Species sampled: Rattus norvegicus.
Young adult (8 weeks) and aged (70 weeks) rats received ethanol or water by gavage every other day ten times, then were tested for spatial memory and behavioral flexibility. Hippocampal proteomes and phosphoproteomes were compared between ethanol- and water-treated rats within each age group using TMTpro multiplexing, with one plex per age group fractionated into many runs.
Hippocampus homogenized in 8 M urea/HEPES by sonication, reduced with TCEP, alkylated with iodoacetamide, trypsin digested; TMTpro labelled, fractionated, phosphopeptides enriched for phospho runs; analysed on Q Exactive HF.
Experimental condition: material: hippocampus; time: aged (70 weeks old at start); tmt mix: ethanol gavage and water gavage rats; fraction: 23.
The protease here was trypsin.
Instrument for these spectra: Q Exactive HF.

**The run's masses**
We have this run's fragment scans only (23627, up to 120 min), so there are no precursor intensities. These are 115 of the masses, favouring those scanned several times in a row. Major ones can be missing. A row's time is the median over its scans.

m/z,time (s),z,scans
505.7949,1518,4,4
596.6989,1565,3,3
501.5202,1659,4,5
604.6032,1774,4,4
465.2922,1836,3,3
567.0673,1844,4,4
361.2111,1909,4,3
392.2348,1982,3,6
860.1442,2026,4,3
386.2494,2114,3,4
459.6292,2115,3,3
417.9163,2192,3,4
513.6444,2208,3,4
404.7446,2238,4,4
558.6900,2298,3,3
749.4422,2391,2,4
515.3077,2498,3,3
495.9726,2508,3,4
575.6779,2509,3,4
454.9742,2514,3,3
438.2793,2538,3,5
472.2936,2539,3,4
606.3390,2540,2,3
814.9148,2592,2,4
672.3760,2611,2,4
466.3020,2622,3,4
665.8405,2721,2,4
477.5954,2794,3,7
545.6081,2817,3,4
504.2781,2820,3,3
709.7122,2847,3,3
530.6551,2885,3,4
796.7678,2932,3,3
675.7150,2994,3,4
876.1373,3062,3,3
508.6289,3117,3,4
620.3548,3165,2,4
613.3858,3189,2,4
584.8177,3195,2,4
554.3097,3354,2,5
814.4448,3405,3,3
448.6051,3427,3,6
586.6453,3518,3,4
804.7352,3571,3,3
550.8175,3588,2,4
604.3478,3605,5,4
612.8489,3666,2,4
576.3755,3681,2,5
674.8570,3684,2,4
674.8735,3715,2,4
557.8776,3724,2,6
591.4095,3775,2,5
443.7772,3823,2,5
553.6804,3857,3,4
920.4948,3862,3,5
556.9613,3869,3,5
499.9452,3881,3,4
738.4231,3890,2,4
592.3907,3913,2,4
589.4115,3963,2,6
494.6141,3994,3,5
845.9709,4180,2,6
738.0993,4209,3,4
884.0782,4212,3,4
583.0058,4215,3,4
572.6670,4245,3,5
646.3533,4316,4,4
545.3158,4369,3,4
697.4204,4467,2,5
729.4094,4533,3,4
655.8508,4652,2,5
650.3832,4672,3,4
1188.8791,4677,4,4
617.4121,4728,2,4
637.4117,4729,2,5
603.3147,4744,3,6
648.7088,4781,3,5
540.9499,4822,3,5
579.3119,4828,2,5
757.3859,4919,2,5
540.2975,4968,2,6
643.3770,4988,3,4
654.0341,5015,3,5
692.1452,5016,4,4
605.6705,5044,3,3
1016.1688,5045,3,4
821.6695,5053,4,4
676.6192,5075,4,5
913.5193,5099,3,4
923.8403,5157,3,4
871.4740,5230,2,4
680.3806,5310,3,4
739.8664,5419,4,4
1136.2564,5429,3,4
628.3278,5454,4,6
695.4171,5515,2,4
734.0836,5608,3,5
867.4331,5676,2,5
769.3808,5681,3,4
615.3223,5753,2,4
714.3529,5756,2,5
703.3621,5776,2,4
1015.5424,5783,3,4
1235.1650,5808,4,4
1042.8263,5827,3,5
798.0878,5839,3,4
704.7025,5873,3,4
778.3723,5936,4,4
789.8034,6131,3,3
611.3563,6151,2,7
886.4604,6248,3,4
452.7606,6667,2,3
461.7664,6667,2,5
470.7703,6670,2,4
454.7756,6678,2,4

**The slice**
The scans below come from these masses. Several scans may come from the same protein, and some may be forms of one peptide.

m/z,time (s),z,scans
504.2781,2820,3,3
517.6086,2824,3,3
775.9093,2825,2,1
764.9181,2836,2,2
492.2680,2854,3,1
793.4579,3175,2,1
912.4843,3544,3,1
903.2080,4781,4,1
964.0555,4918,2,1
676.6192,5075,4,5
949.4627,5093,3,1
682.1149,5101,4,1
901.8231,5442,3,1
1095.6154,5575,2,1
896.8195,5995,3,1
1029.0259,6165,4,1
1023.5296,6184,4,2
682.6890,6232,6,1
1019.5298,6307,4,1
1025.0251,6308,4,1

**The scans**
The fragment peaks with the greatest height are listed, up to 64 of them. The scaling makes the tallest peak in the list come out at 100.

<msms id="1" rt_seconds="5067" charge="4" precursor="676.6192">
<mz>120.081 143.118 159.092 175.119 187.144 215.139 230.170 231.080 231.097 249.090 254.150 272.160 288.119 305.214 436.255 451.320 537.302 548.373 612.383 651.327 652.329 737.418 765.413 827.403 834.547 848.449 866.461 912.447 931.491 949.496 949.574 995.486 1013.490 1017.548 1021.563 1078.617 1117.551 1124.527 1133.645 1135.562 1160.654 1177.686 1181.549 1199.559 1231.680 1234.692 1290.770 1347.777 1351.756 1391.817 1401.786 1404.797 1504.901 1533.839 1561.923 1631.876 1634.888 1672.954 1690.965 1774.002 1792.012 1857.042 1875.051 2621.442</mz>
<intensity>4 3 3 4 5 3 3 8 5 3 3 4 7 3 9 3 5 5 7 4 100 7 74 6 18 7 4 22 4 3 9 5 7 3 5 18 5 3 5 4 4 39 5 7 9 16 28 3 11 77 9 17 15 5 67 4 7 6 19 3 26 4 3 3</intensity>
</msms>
Assignments:
175.119	y1
187.144	int(IT-CO)
215.139	int(IT)
231.080	int(M[+15.9949]T-H2O)
231.097	int(TE)
249.090	int(M[+15.9949]T)
254.150	int(GIT-H2O)
272.160	int(GIT)
288.119	int(TEG)
305.214	intact tag
436.255	b1
537.302	b2
652.329	b3
737.418	a4
765.413	b4
834.547	y4
848.449	b5-CH4SO
912.447	b5
949.496	b6-CH4SO
949.574	y5
995.486	b6-H2O
1013.490	b6
1078.617	y6
1124.527	b7-H2O
1135.562	b8-CH4SO
1160.654	y7-NH3
1177.686	y7
1181.549	b8-H2O
1199.559	b8
1290.770	y8
1391.817	y9
1504.901	y10
1561.923	y11
1672.954	y12-H2O
1690.965	y12
1774.002	y13-H2O
1792.012	y13
1875.051	y14-CH4SO
Peptide: [+304.2071]-MTDIM[+15.9949]TEGITIVEDINK[+304.2071]R (99%)

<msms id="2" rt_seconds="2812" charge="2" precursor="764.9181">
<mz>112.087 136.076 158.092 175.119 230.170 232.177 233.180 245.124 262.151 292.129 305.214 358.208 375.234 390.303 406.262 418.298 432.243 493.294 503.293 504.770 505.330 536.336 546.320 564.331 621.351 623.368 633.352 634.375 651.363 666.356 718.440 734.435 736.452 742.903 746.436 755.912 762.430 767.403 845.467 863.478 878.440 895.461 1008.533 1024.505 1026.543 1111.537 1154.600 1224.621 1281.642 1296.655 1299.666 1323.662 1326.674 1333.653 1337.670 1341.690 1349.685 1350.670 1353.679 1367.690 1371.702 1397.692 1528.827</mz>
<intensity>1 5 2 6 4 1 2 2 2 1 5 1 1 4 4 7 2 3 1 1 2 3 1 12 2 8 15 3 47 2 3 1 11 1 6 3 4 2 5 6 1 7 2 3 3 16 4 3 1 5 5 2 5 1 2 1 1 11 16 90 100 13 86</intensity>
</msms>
Assignments:
112.087	Imm-R-NH3
136.076	Imm-Y
158.092	y1-NH3
175.119	y1
245.124	y2-NH3
262.151	y2
305.214	intact tag
358.208	y3-NH3
375.234	y3
390.303	a1
418.298	b1
503.293	y4
505.330	b2
634.375	b3
666.356	y5
734.435	a4
755.912	p-H2O++
762.430	b4
767.403	y6
845.467	b5-H2O
863.478	b5
878.440	y7-NH3
895.461	y7
1008.533	b6-H2O
1024.505	y8
1026.543	b6
1111.537	y9
1154.600	b7
1528.827	p
Peptide: [+304.2071]-ISEQTYQLSR (99%)

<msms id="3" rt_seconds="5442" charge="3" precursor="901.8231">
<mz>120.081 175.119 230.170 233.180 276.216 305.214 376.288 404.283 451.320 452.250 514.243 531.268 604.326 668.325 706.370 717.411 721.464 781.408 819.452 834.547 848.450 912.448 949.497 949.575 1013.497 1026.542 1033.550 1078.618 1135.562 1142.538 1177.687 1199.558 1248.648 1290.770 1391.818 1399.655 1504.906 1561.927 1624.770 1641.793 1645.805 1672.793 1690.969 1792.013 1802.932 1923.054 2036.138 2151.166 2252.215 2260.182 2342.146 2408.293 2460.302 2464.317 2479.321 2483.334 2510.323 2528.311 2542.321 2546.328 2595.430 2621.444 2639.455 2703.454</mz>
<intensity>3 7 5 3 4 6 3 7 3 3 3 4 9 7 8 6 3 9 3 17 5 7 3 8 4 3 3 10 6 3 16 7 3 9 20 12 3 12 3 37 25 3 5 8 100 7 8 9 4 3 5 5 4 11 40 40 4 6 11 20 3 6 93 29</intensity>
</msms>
The same neutral mass as scan 1, in a different charge state, but 6 min later. A modification may sit on another residue here, which would move the fragments between the two sites. Shared peaks include that scan's y6, y7, y8, y9, y10, y11, y12 and y13.
Assignments:
175.119	y1
305.214	intact tag
452.250	b1
604.326	b3-CH4SO
668.325	b3
717.411	b4-CH4SO
721.464	y3
781.408	b4
834.547	y4
848.450	b5-CH4SO
912.448	b5
949.497	b6-CH4SO
949.575	y5
1013.497	b6
1078.618	y6
1135.562	b8-CH4SO
1142.538	b7
1177.687	y7
1199.558	b8
1248.648	b9-CH4SO
1290.770	y8
1391.818	y9
1504.906	y10
1561.927	y11
1690.969	y12
1792.013	y13
1923.054	y14
2036.138	y15
2151.166	y16
2252.215	y17
2703.454	p
Peptide: [+304.2071]-M[+15.9949]TDIMTEGITIVEDINK[+304.2071]R (99%)

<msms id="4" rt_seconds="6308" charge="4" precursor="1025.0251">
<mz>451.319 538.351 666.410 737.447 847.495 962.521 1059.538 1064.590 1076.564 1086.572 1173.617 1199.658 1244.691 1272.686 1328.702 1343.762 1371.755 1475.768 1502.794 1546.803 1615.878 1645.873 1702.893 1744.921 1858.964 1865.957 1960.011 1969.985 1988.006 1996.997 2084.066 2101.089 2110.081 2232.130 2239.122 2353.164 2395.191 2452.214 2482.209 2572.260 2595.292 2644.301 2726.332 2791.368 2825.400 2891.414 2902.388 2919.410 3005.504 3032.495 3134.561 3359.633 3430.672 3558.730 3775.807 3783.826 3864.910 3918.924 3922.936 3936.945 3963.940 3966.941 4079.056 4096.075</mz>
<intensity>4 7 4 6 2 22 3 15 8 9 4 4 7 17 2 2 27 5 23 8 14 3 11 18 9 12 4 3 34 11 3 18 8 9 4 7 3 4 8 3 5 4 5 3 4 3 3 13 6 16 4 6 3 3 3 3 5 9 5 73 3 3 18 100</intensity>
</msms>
Assignments:
451.319	y1
538.351	y2
666.410	y3
737.447	y4
847.495	b5
962.521	b6
1059.538	b7-NH3
1064.590	y7
1076.564	b7
1173.617	b8
1244.691	a9
1272.686	b9
1328.702	y9
1343.762	a10
1371.755	b10
1475.768	y10
1502.794	b11
1546.803	y11
1615.878	b12
1645.873	y12
1702.893	y13
1744.921	b13
1858.964	b14
1865.957	y14
1960.011	a15
1969.985	b15-H2O
1988.006	b15
1996.997	y15
2084.066	b16-NH3
2101.089	b16
2110.081	y16
2232.130	b17
2239.122	y17
2353.164	y18
2395.191	b18
2452.214	b19
2482.209	y19
2595.292	y20
2726.332	y21
2825.400	y22
2902.388	b23-H2O
Peptide: [+304.2071]-SAIRDDNPVVMLENELMYGVAFELPTEAQSK[+304.2071] + a sodium ion in place of a proton (+21.982 Da) (site open) (90%)

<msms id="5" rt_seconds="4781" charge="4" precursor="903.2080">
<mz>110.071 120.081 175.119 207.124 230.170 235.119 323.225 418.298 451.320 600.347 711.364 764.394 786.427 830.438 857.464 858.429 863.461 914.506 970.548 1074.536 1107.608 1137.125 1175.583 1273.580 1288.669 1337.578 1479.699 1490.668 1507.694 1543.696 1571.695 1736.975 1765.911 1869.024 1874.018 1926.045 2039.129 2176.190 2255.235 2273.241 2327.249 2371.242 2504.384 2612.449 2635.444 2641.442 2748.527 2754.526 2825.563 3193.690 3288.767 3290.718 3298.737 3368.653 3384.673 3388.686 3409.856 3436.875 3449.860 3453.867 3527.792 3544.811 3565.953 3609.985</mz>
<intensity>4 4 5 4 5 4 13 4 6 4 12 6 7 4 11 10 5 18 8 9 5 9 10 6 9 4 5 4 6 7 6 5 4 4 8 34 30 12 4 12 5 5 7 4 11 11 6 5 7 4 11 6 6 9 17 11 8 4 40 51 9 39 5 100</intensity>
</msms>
Assignments:
120.081	Imm-F
175.119	y1
914.506	y9
1074.536	y10
1175.583	y11
1288.669	y12
Peptide: LIQERGWEFMWNERLGYILTC[+57.0215]PSNLGTGLR (60%)

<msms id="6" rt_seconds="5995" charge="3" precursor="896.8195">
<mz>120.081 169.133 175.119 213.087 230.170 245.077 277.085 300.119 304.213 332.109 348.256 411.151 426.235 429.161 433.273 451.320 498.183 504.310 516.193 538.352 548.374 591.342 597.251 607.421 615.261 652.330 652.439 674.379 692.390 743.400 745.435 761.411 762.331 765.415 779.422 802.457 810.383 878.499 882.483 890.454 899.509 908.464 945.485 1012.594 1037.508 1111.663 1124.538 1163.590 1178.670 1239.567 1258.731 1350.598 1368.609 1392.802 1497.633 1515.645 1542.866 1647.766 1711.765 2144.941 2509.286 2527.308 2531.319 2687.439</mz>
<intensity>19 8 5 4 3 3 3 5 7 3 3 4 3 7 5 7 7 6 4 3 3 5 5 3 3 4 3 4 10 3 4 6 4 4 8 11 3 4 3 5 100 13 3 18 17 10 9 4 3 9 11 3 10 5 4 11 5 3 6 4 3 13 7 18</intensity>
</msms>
Against scan 1, this peptide measures about 15.01 Da lighter. Recurring here: that scan's b3, b4 and y1.
Assignments:
175.119	y1
304.213	y2++
607.421	y2
652.330	b3
765.415	b4
1178.670	y7
1392.802	y9
Peptide: [+304.2071]-MTDIMTEGITIVEDIN[+0.9840]K[+304.2071]R (75%)

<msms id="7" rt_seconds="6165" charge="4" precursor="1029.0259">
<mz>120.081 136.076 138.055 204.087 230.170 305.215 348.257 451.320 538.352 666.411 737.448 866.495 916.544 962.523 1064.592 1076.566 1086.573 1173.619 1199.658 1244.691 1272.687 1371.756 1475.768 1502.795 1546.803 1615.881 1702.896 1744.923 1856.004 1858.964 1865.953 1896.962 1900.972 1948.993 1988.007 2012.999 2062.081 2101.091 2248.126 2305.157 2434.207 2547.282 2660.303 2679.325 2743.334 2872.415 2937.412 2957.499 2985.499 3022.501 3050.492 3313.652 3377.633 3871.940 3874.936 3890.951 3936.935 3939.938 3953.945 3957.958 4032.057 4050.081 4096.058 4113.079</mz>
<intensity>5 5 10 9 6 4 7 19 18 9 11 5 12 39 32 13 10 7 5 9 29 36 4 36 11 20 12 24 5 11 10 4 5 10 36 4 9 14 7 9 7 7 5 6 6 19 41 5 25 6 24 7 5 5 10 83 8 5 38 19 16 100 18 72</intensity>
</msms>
Compared with scan 4, the neutral mass is about 16.00 Da heavier. Shared peaks include scan 4's y2, y3, y4, y7, y10, y11, y13 and y14. Moved by the same mass: scan 4's b17 to 2248.126, y15 to 2012.999.
Assignments:
120.081	Imm-F
136.076	Imm-Y
305.215	intact tag
451.320	y1
538.352	y2
666.411	y3
737.448	y4
866.495	y5
962.523	b6
1064.592	y7
1076.566	b7
1173.619	b8
1244.691	a9
1272.687	b9
1371.756	b10
1475.768	y10
1502.795	b11
1546.803	y11
1615.881	b12
1702.896	y13
1744.923	b13
1858.964	b14
1865.953	y14
1948.993	y15-CH4SO
1988.007	b15
2012.999	y15
2062.081	y16-CH4SO
2101.091	b16
2248.126	b17
2305.157	y18-CH4SO
2434.207	y19-CH4SO
2547.282	y20-CH4SO
2872.415	b23-CH4SO
2985.499	b24-CH4SO
4113.079	p
Peptide: [+304.2071]-SAIRDDNPVVMLENELM[+15.9949]YGVAFELPTEAQSK[+304.2071] with a sodium ion in place of a proton (+21.982 Da); the site is not settled (90%)

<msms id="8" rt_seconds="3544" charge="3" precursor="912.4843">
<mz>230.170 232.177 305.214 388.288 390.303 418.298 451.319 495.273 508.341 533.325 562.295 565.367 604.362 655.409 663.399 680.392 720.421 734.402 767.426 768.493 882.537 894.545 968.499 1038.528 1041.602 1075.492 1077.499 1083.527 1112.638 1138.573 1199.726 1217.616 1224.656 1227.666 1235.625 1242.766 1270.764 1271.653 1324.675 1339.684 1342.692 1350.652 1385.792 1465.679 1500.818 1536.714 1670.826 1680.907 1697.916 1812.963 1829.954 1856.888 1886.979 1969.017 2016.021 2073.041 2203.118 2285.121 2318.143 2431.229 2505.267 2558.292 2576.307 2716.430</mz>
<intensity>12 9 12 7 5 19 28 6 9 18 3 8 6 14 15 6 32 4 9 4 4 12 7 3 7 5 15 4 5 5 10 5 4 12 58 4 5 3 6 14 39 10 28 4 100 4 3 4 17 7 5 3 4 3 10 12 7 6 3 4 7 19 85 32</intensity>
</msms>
Assignments:
305.214	intact tag
390.303	a1
418.298	b1
451.319	y1
533.325	b2
604.362	b3
663.399	y3
720.421	y4
734.402	int(K[+304.2071]ADD)
767.426	b4
1138.573	y8
1199.726	b5
1217.616	y9-H2O
1235.625	y9
1242.766	a6
1270.764	b6
1350.652	y10
1385.792	b7
1465.679	y11
1500.818	b8
1536.714	y12
1680.907	b10-H2O
1829.954	b11
1886.979	b12
1969.017	y13
2016.021	b13
2073.041	b14
2203.118	y15
2285.121	b16
2318.143	y16
Peptide: [+304.2071]-LDAYK[+304.2071]ADDPTMGEGPDK[+304.2071] (99%)

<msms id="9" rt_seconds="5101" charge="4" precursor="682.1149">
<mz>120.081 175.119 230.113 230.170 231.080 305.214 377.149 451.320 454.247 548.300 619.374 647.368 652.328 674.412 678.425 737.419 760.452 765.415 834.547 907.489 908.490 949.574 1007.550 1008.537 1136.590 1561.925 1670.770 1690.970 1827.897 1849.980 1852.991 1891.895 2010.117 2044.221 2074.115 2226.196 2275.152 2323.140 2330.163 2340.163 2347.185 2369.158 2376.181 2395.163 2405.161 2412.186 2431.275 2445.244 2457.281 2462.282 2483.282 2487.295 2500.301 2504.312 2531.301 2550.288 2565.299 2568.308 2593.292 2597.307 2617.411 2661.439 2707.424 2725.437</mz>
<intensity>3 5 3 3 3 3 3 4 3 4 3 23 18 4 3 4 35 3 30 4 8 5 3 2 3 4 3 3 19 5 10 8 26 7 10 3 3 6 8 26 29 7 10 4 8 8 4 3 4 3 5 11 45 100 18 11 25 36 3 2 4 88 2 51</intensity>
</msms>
Assignments:
175.119	y1
305.214	intact tag
652.328	b3
737.419	a4
765.415	b4
834.547	y4
949.574	y5
1136.590	y17-H2O++
1561.925	y11
1827.897	b14-CH4SO
1891.895	b14
2010.117	y15-CH4SO
2074.115	y15
2226.196	y17-CH4SO
2725.437	p
Peptide: [+304.2071]-MTDIM[+15.9949]TEGITIVEDINK[+304.2071]R, carrying a sodium ion in place of a proton (+21.982 Da) at an undetermined site (40%)

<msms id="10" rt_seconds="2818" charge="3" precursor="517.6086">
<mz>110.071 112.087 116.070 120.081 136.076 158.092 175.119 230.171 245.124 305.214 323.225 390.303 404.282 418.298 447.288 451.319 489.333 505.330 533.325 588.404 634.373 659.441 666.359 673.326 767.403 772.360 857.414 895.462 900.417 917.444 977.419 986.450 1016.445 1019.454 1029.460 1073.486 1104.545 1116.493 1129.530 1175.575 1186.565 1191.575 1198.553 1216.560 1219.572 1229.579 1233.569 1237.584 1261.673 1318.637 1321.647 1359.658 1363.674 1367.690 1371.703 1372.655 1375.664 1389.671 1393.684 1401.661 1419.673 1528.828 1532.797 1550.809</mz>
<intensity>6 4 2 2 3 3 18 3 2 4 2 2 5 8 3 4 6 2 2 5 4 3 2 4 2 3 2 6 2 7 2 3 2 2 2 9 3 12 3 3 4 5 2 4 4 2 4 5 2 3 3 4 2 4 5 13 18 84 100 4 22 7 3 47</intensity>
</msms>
Assignments:
112.087	Imm-R-NH3
136.076	Imm-Y
158.092	y1-NH3
175.119	y1
245.124	y2-NH3
305.214	intact tag
390.303	a1
418.298	b1
505.330	b2
666.359	y5
767.403	y6
895.462	y7
1029.460	y8-NH3
1116.493	y9-NH3
1550.809	p
Peptide: [+304.2071]-ISEQTYQLSR, carrying a sodium ion in place of a proton (+21.982 Da) at an undetermined site (40%)

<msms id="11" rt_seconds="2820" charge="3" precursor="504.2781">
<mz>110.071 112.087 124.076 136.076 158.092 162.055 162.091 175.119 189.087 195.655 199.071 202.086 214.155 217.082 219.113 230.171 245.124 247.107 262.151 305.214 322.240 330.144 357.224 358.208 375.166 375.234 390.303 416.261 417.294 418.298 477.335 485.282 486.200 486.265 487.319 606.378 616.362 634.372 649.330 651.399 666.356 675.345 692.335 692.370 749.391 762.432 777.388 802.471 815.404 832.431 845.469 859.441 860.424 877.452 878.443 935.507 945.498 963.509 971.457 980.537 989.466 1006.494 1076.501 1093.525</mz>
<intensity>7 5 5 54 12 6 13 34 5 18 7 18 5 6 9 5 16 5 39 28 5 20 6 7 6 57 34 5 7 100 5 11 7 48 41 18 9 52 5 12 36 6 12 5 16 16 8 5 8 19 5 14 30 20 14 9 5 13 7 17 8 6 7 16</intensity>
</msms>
Assignments: none
Peptide: unassigned

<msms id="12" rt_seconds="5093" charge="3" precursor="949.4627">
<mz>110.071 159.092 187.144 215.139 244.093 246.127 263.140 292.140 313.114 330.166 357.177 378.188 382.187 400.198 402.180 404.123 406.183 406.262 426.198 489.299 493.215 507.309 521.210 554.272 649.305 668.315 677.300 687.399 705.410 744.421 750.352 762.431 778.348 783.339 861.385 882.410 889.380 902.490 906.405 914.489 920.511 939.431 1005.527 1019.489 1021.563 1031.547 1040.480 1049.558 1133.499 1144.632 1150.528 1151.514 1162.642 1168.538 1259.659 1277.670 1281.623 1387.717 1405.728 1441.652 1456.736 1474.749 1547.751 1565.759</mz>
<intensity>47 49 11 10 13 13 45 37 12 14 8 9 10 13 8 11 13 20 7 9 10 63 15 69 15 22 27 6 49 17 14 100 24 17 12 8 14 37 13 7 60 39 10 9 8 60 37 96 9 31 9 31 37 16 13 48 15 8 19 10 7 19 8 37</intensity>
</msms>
Assignments:
110.071	Imm-H
159.092	Imm-W
187.144	int(TL-CO)
215.139	int(TL)
244.093	int(DQ)
263.140	y2
292.140	int(PGH)
330.166	int(TLD)
357.177	int(LDQ)
382.187	y3-H2O
400.198	y3
402.180	int(QC[+57.0215]I)
404.123	int(DQC[+57.0215])
406.183	int(NPGH)
406.262	b1
426.198	int(VDNP)
489.299	b2-H2O
507.309	b2
554.272	y5
668.315	y6
687.399	b4-H2O
705.410	b4
744.421	b5-H2O
762.431	b5
783.339	y7
882.410	y8
939.431	y9
1021.563	a7
1031.547	b7-H2O
1040.480	y10
1049.558	b7
1144.632	b8-H2O
1150.528	y11-H2O
1151.514	y11-NH3
1162.642	b8
1168.538	y11
1259.659	b9-H2O
1277.670	b9
1281.623	y12
1387.717	b10-H2O
1405.728	b10
1441.652	y13
1547.751	b11-H2O
1565.759	b11
Peptide: [+304.2071]-TTPTGWTLDQC[+57.0215]IQTGVDNPGHPF (99%)

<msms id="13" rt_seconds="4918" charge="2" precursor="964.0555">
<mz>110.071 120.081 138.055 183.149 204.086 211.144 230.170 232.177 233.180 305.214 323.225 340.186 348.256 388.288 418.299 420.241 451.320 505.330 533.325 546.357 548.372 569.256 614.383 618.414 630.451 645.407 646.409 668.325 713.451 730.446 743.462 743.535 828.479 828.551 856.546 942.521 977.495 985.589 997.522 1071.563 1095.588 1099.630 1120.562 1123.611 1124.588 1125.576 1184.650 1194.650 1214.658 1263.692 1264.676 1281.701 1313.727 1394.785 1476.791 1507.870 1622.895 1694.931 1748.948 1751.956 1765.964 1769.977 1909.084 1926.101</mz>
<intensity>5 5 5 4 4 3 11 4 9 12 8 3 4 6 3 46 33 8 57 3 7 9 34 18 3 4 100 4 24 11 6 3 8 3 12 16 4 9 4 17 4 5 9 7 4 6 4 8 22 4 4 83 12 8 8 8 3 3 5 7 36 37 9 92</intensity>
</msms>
Assignments:
183.149	int(LP-CO)
211.144	int(LP)
305.214	intact tag
340.186	int(PIE)
420.241	b1
451.320	y1
505.330	a2
533.325	b2
569.256	int(PIEND)
614.383	y2
618.414	a3
646.409	b3
668.325	int(PIENDV)
713.451	y3
743.462	b4
828.479	y4
828.551	a5
856.546	b5
942.521	y5
985.589	b6
1071.563	y6
1099.630	b7
1184.650	y7
1214.658	b8
1263.692	y8-H2O
1264.676	y8-NH3
1281.701	y8
1313.727	b9
1394.785	y9
1476.791	b10
1507.870	y10
Peptide: [+304.2071]-DLLPIENDVYK[+304.2071] (99%)

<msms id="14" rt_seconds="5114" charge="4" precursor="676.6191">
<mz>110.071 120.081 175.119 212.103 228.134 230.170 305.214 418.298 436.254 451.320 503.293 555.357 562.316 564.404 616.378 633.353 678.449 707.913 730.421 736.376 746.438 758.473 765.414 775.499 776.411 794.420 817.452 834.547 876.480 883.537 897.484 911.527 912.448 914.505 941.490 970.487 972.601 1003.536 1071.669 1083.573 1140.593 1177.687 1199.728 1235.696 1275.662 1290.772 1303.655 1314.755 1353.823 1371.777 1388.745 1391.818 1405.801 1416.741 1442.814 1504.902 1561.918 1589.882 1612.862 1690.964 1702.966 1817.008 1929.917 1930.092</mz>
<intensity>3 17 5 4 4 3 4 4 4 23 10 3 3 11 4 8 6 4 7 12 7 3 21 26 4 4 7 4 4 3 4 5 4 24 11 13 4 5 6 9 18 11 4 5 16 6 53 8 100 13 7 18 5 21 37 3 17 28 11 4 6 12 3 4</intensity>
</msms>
The same neutral mass as scan 3, at another charge, but 5 min earlier. A modification may sit on another residue here, which would move the fragments between the two sites. Shared peaks include that scan's y1, y4, y7, y8, y9, y10, y11 and y12.
Assignments:
175.119	y1
305.214	intact tag
436.254	b1
765.414	b4
834.547	y4
912.448	b5
1177.687	y7
1290.772	y8
1391.818	y9
1504.902	y10
1561.918	y11
1690.964	y12
Peptide: [+304.2071]-MTDIM[+15.9949]TEGITIVEDINK[+304.2071]R (90%)

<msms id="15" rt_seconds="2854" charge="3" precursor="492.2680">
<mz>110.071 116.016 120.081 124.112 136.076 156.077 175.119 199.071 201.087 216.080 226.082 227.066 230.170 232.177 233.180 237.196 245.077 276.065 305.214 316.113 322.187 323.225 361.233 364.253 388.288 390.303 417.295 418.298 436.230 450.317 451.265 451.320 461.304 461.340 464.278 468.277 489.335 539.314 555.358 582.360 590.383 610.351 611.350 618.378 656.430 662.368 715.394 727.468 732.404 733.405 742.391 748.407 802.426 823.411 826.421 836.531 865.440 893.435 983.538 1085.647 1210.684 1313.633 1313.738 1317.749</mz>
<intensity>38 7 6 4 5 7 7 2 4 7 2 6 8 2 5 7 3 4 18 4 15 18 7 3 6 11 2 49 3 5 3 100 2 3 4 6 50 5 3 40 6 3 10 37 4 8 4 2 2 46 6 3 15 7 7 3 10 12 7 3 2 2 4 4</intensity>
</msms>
Assignments:
201.087	int(AE)
227.066	int(ED-H2O)
245.077	int(ED)
276.065	int(DC[+57.0215])
305.214	intact tag
316.113	int(AED)
390.303	a1
418.298	b1
451.320	y1
461.340	a2
489.335	b2
582.360	y2
590.383	a3
618.378	b3
715.394	b4-H2O
733.405	b4
742.391	y3
865.440	a5
893.435	b5
Peptide: [+304.2071]-LAEDC[+57.0215]MK[+304.2071] (99%)

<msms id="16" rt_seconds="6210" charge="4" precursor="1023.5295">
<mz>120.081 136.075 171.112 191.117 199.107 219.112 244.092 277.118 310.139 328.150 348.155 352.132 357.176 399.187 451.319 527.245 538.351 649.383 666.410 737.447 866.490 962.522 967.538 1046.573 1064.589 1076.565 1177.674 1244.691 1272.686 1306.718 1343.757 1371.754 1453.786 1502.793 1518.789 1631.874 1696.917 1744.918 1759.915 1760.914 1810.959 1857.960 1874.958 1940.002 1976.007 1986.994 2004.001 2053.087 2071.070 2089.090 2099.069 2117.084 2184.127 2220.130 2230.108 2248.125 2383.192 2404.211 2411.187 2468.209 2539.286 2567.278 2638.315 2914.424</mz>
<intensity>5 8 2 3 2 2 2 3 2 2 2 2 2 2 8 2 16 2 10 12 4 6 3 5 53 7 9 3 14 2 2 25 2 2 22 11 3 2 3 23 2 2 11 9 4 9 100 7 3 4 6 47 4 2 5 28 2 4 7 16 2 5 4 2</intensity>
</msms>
Against scan 7, the neutral mass is about 21.99 Da lighter. Recurring here: scan 7's b10, b17, y1, y2, y3, y4, y5 and y7. Shifted by that mass: that scan's y10 to 1453.786.
Assignments:
120.081	Imm-F
136.075	Imm-Y
171.112	int(VA)
191.117	int(AF-CO)
199.107	int(PT)
219.112	int(AF)
244.092	int(EN)
277.118	int(FE)
310.139	int(PTE-H2O)
328.150	int(PTE)
348.155	int(AFE)
352.132	int(MYG)
357.176	int(LEN)
399.187	int(PTEA)
451.319	y1
527.245	int(PTEAQ)
538.351	y2
649.383	y3-NH3
666.410	y3
737.447	y4
866.490	y5
962.522	b6
967.538	y6
1046.573	y7-H2O
1064.589	y7
1076.565	b7
1177.674	y8
1244.691	a9
1272.686	b9
1306.718	y9
1343.757	a10
1371.754	b10
1453.786	y10
1518.789	b11
1631.874	b12
1696.917	b13-CH4SO
1760.914	b13
1810.959	b14-CH4SO
1874.958	b14
1940.002	b15-CH4SO
1976.007	a15
2004.001	b15
2053.087	b16-CH4SO
2071.070	y16-NH3
2089.090	a16
2099.069	b16-H2O
2117.084	b16
2184.127	b17-CH4SO
2220.130	a17
2230.108	b17-H2O
2248.125	b17
2383.192	a18
2404.211	b19-CH4SO
2411.187	b18
2468.209	b19
2539.286	a20
2567.278	b20
2638.315	b21
2914.424	b23
Peptide: [+304.2071]-SAIRDDNPVVM[+15.9949]LENELMYGVAFELPTEAQSK[+304.2071] (99%)

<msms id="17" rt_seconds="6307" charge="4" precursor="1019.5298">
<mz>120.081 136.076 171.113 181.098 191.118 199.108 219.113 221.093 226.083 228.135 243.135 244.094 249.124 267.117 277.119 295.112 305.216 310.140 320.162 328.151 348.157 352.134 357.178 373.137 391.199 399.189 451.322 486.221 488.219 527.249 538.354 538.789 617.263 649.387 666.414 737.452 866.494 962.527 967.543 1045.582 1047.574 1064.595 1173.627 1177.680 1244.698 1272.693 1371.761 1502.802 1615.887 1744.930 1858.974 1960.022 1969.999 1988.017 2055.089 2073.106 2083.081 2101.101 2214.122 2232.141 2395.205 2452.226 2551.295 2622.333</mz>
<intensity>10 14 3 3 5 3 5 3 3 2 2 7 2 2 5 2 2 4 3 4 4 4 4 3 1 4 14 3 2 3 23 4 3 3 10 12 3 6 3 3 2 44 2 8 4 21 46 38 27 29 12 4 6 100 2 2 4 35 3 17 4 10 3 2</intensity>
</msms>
Compared with scan 16, the neutral mass is about 16.00 Da lighter. Recurring here: that scan's y1, y2, y3, y4, y5, y6, y7 and y8. Moved by the same mass: scan 16's b11 to 1502.802, b12 to 1615.887, b13 to 1744.930, b14 to 1858.974, b15 to 1988.017.
Assignments:
120.081	Imm-F
136.076	Imm-Y
171.113	int(VA)
181.098	int(PT-H2O)
191.118	int(AF-CO)
199.108	int(PT)
219.113	int(AF)
221.093	int(YG)
226.083	int(EN-H2O)
228.135	int(GVA)
243.135	int(LE)
244.094	int(EN)
249.124	int(FE-CO)
267.117	int(MY-CO)
277.119	int(FE)
295.112	int(MY)
305.216	intact tag
310.140	int(PTE-H2O)
320.162	int(YGV)
328.151	int(PTE)
348.157	int(AFE)
352.134	int(MYG)
357.178	int(LEN)
373.137	int(ENE)
391.199	int(YGVA)
399.189	int(PTEA)
451.322	y1
486.221	int(LENE)
488.219	int(MLEN)
527.249	int(PTEAQ)
538.354	y2
538.789	b7++
649.387	y3-NH3
666.414	y3
737.452	y4
866.494	y5
962.527	b6
967.543	y6
1047.574	y7-NH3
1064.595	y7
1173.627	b8
1177.680	y8
1244.698	a9
1272.693	b9
1371.761	b10
1502.802	b11
1615.887	b12
1744.930	b13
1858.974	b14
1960.022	a15
1969.999	b15-H2O
1988.017	b15
2073.106	a16
2083.081	b16-H2O
2101.101	b16
2214.122	b17-H2O
2232.141	b17
2395.205	b18
2452.226	b19
2551.295	b20
2622.333	b21
Peptide: [+304.2071]-SAIRDDNPVVMLENELMYGVAFELPTEAQSK[+304.2071] (99%)

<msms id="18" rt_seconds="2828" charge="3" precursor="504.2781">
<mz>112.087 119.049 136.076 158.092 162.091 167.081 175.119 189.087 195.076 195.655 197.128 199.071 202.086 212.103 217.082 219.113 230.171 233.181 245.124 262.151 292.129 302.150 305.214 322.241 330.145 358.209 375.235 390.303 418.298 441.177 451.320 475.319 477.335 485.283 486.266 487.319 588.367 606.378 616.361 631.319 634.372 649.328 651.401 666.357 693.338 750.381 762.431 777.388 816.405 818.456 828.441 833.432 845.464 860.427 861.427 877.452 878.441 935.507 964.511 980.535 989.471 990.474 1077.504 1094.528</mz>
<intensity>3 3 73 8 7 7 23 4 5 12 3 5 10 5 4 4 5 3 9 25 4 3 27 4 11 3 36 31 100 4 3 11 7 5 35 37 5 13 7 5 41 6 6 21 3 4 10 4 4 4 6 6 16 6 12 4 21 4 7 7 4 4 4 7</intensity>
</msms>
Relative to scan 2, the neutral mass is about 18.01 Da lighter. The peaks in common include scan 2's b1, b3, b4, y1, y2, y3 and y5. Shifted by that mass: scan 2's b5 to 845.464, y7 to 877.452.
Assignments:
112.087	Imm-R-NH3
136.076	Imm-Y
158.092	y1-NH3
175.119	y1
189.087	int(SE-CO)
199.071	int(SE-H2O)
212.103	int(QT[-18.0106])
217.082	int(SE)
245.124	y2-NH3
262.151	y2
292.129	int(YQ)
305.214	intact tag
358.209	y3-NH3
375.235	y3
390.303	a1
418.298	b1
477.335	a2
485.283	y4-H2O
486.266	y4-NH3
487.319	b2-H2O
606.378	a3
616.361	b3-H2O
634.372	b3
649.328	y5-NH3
666.357	y5
762.431	b4
828.441	b5-NH3
845.464	b5
860.427	y7-NH3
877.452	y7
989.471	y8-NH3
990.474	y8-NH3 iso1
Peptide: [+304.2071]-ISEQT[-18.0106]YQLSR (90%)

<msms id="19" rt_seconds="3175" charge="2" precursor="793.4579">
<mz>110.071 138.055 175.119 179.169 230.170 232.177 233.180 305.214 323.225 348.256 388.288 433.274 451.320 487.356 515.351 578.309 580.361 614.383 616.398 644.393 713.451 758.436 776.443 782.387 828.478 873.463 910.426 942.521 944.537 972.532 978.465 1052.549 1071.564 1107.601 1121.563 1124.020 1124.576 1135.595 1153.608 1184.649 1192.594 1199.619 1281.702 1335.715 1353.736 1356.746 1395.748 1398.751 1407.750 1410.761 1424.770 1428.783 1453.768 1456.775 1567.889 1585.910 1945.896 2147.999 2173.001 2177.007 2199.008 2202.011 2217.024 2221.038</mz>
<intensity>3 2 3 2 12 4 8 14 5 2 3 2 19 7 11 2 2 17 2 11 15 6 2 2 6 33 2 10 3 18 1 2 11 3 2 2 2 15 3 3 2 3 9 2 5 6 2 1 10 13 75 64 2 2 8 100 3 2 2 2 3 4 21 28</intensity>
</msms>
Compared with scan 13, the neutral mass is about 341.20 Da lighter. Shared peaks include that scan's y1, y2, y3, y4, y5, y6 and y7. Moved by the same mass: that scan's b5 to 515.351 (b2 here), b6 to 644.393 (b3 here), b7 to 758.436 (b4 here), b8 to 873.463 (b5 here), b9 to 972.532 (b6 here).
Assignments:
305.214	intact tag
451.320	y1
487.356	a2
515.351	b2
614.383	y2
616.398	a3
644.393	b3
713.451	y3
758.436	b4
828.478	y4
873.463	b5
942.521	y5
944.537	a6
972.532	b6
1071.564	y6
1107.601	a7
1135.595	b7
1184.649	y7
1585.910	p
Peptide: [+304.2071]-PIENDVYK[+304.2071] (99%)

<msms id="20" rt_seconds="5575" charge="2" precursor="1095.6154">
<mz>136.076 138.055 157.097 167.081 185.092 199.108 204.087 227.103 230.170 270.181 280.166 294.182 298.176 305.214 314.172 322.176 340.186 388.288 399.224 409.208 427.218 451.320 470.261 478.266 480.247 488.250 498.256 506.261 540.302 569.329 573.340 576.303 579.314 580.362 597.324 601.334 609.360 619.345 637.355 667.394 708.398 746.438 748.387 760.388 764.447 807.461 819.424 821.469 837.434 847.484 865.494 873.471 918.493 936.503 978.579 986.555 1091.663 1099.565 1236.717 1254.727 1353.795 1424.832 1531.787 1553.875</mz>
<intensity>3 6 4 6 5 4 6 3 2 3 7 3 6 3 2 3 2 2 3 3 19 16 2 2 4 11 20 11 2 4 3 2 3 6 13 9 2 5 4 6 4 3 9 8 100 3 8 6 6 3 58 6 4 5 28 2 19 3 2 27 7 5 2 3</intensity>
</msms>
Assignments:
136.076	Imm-Y
157.097	int(PS-CO)
167.081	int(PS-H2O)
185.092	int(PS)
199.108	a2
227.103	b2
280.166	int(LPS-H2O)
298.176	int(LPS)
305.214	intact tag
314.172	int(LEA)
322.176	b3-H2O
340.186	b3
399.224	int(ITPS)
427.218	int(PSLE)
451.320	y1
498.256	int(PSLEA)
506.261	b5-H2O
580.362	y2
597.324	int(PSLEAV)
609.360	a6
619.345	b6-H2O
637.355	b6
667.394	y3
746.438	y4-H2O
748.387	b7-H2O
764.447	y4
819.424	b8-H2O
837.434	b8
847.484	y5-H2O
865.494	y5
918.493	b9-H2O
936.503	b9
978.579	y6
1091.663	y7
1099.565	b10
1236.717	y8-H2O
1254.727	y8
1353.795	y9
1424.832	y10
1553.875	y11
Peptide: EPLPSLEAVYLITPSEK[+304.2071] (90%); EPLSPLEAVYLITPSEK[+304.2071] (5%)

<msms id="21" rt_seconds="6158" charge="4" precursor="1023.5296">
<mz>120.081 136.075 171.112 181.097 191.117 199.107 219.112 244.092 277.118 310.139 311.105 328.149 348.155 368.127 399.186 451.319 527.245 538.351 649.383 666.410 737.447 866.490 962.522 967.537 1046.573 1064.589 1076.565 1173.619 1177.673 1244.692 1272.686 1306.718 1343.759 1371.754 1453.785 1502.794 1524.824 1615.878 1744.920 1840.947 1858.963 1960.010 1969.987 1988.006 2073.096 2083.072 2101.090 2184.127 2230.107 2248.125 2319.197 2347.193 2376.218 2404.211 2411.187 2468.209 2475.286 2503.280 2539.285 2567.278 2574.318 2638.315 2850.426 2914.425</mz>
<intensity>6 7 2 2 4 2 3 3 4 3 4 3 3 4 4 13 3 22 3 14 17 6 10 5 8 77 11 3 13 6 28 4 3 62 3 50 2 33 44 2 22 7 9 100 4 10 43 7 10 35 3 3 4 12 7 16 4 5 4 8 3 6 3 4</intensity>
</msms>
The same precursor as scan 16. A modification may sit on another residue here, which would move the fragments between the two sites. The peaks in common include that scan's y3, y4, y5, y6, y7, y8, y9 and y10.
Assignments:
120.081	Imm-F
136.075	Imm-Y
171.112	int(VA)
181.097	int(PT-H2O)
191.117	int(AF-CO)
199.107	int(PT)
219.112	int(AF)
244.092	int(EN)
277.118	int(FE)
310.139	int(PTE-H2O)
311.105	int(M[+15.9949]Y)
328.149	int(PTE)
348.155	int(AFE)
368.127	int(M[+15.9949]YG)
399.186	int(PTEA)
451.319	y1
527.245	int(PTEAQ)
538.351	y2
649.383	y3-NH3
666.410	y3
737.447	y4
866.490	y5
962.522	b6
967.537	y6
1046.573	y7-H2O
1064.589	y7
1076.565	b7
1173.619	b8
1177.673	y8
1244.692	a9
1272.686	b9
1306.718	y9
1343.759	a10
1371.754	b10
1453.785	y10
1502.794	b11
1524.824	y11
1615.878	b12
1744.920	b13
1840.947	b14-H2O
1858.963	b14
1960.010	a15
1969.987	b15-H2O
1988.006	b15
2073.096	a16
2083.072	b16-H2O
2101.090	b16
2184.127	b17-CH4SO
2230.107	b17-H2O
2248.125	b17
2347.193	y18
2404.211	b19-CH4SO
2411.187	b18
2468.209	b19
2503.280	b20-CH4SO
2539.285	a20
2567.278	b20
2574.318	b21-CH4SO
2638.315	b21
2850.426	b23-CH4SO
2914.425	b23
Peptide: [+304.2071]-SAIRDDNPVVMLENELM[+15.9949]YGVAFELPTEAQSK[+304.2071] (99%)

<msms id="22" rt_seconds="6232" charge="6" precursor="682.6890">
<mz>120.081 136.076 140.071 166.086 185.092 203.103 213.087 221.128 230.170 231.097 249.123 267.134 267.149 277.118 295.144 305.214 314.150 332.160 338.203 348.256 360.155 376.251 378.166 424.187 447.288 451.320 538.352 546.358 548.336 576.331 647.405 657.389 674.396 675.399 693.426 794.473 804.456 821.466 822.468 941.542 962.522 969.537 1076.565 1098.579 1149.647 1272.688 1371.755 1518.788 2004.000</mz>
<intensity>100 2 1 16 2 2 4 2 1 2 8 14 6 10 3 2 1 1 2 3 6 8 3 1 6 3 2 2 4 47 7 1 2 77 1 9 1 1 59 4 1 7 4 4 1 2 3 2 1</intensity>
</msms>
Same neutral mass as scan 21, at another charge. A modification may sit on another residue here, which would move the fragments between the two sites. Shared peaks include scan 21's b6, b7, b9, b10, y1 and y2.
Assignments:
120.081	Imm-F
136.076	Imm-Y
305.214	intact tag
451.320	y1
538.352	y2
962.522	b6
1076.565	b7
1272.688	b9
1371.755	b10
1518.788	b11
2004.000	b15
Peptide: [+304.2071]-SAIRDDNPVVM[+15.9949]LENELMYGVAFELPTEAQSK[+304.2071] (85%)

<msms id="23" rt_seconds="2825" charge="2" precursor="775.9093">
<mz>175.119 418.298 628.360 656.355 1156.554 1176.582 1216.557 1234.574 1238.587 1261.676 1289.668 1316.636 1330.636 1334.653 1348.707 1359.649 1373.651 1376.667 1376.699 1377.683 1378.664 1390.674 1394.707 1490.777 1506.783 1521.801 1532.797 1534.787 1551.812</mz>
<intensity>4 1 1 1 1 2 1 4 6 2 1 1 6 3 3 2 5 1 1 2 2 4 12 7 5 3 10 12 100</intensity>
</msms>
Assignments:
175.119	y1
418.298	b1
628.360	a3
656.355	b3
1176.582	b7
1261.676	a8
1289.668	b8
1348.707	a9
1376.699	b9
Peptide: [+304.2071]-ISEQTYQLSR with a sodium ion in place of a proton (+21.982 Da) (unlocalised) (40%)

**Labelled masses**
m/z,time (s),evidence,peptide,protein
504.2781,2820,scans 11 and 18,[+304.2071]-ISEQT[-18.0106]YQLSR,Stxbp1
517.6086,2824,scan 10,"[+304.2071]-ISEQTYQLSR plus a sodium ion in place of a proton (+21.982 Da), site not determined (only a guess)","Stxbp1, if the peptide is right"
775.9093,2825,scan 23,[+304.2071]-ISEQTYQLSR with a sodium ion in place of a proton (+21.982 Da); the site is not settled (only a guess),"Stxbp1, if the peptide is right"
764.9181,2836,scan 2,[+304.2071]-ISEQTYQLSR,Stxbp1
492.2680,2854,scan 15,[+304.2071]-LAEDC[+57.0215]MK[+304.2071],Stxbp1
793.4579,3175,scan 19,[+304.2071]-PIENDVYK[+304.2071],Stxbp1
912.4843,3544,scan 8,[+304.2071]-LDAYK[+304.2071]ADDPTMGEGPDK[+304.2071],Stxbp1
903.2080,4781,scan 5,LIQERGWEFMWNERLGYILTC[+57.0215]PSNLGTGLR (uncertain),"Ckmt1 (or a close relative), if the peptide is right"
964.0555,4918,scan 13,[+304.2071]-DLLPIENDVYK[+304.2071],Stxbp1
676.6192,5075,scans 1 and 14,[+304.2071]-MTDIM[+15.9949]TEGITIVEDINK[+304.2071]R,Stxbp1
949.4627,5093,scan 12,[+304.2071]-TTPTGWTLDQC[+57.0215]IQTGVDNPGHPF,Ckmt1
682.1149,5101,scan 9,"[+304.2071]-MTDIM[+15.9949]TEGITIVEDINK[+304.2071]R and a sodium ion in place of a proton (+21.982 Da), position not fixed by the fragments (only a guess)","Stxbp1, if the peptide is right"
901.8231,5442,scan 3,[+304.2071]-M[+15.9949]TDIMTEGITIVEDINK[+304.2071]R,Stxbp1
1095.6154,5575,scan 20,EPLPSLEAVYLITPSEK[+304.2071],Stxbp1
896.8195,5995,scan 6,[+304.2071]-MTDIMTEGITIVEDIN[+0.9840]K[+304.2071]R (uncertain),"Stxbp1, if the peptide is right"
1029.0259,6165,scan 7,[+304.2071]-SAIRDDNPVVMLENELM[+15.9949]YGVAFELPTEAQSK[+304.2071] with a sodium ion in place of a proton (+21.982 Da); the site is not settled,Pdhb
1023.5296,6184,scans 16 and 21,[+304.2071]-SAIRDDNPVVMLENELM[+15.9949]YGVAFELPTEAQSK[+304.2071],Pdhb
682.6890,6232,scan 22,[+304.2071]-SAIRDDNPVVM[+15.9949]LENELMYGVAFELPTEAQSK[+304.2071],Pdhb
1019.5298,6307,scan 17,[+304.2071]-SAIRDDNPVVMLENELMYGVAFELPTEAQSK[+304.2071],Pdhb
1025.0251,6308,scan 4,[+304.2071]-SAIRDDNPVVMLENELMYGVAFELPTEAQSK[+304.2071] with a sodium ion in place of a proton (+21.982 Da); the site is not settled,Pdhb

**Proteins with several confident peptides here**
- Scans 1, 2, 3, 8, 13, 14, 15, 18, 19 and 20: 7 peptides of Syntaxin-binding protein 1 (Stxbp1, P61765). These scans cover residues 47-64, 66-82, 209-225, 255-265, 350-356 and 468-477 of its 594 residues. Scans 6, 9, 10 and 23 may belong here too.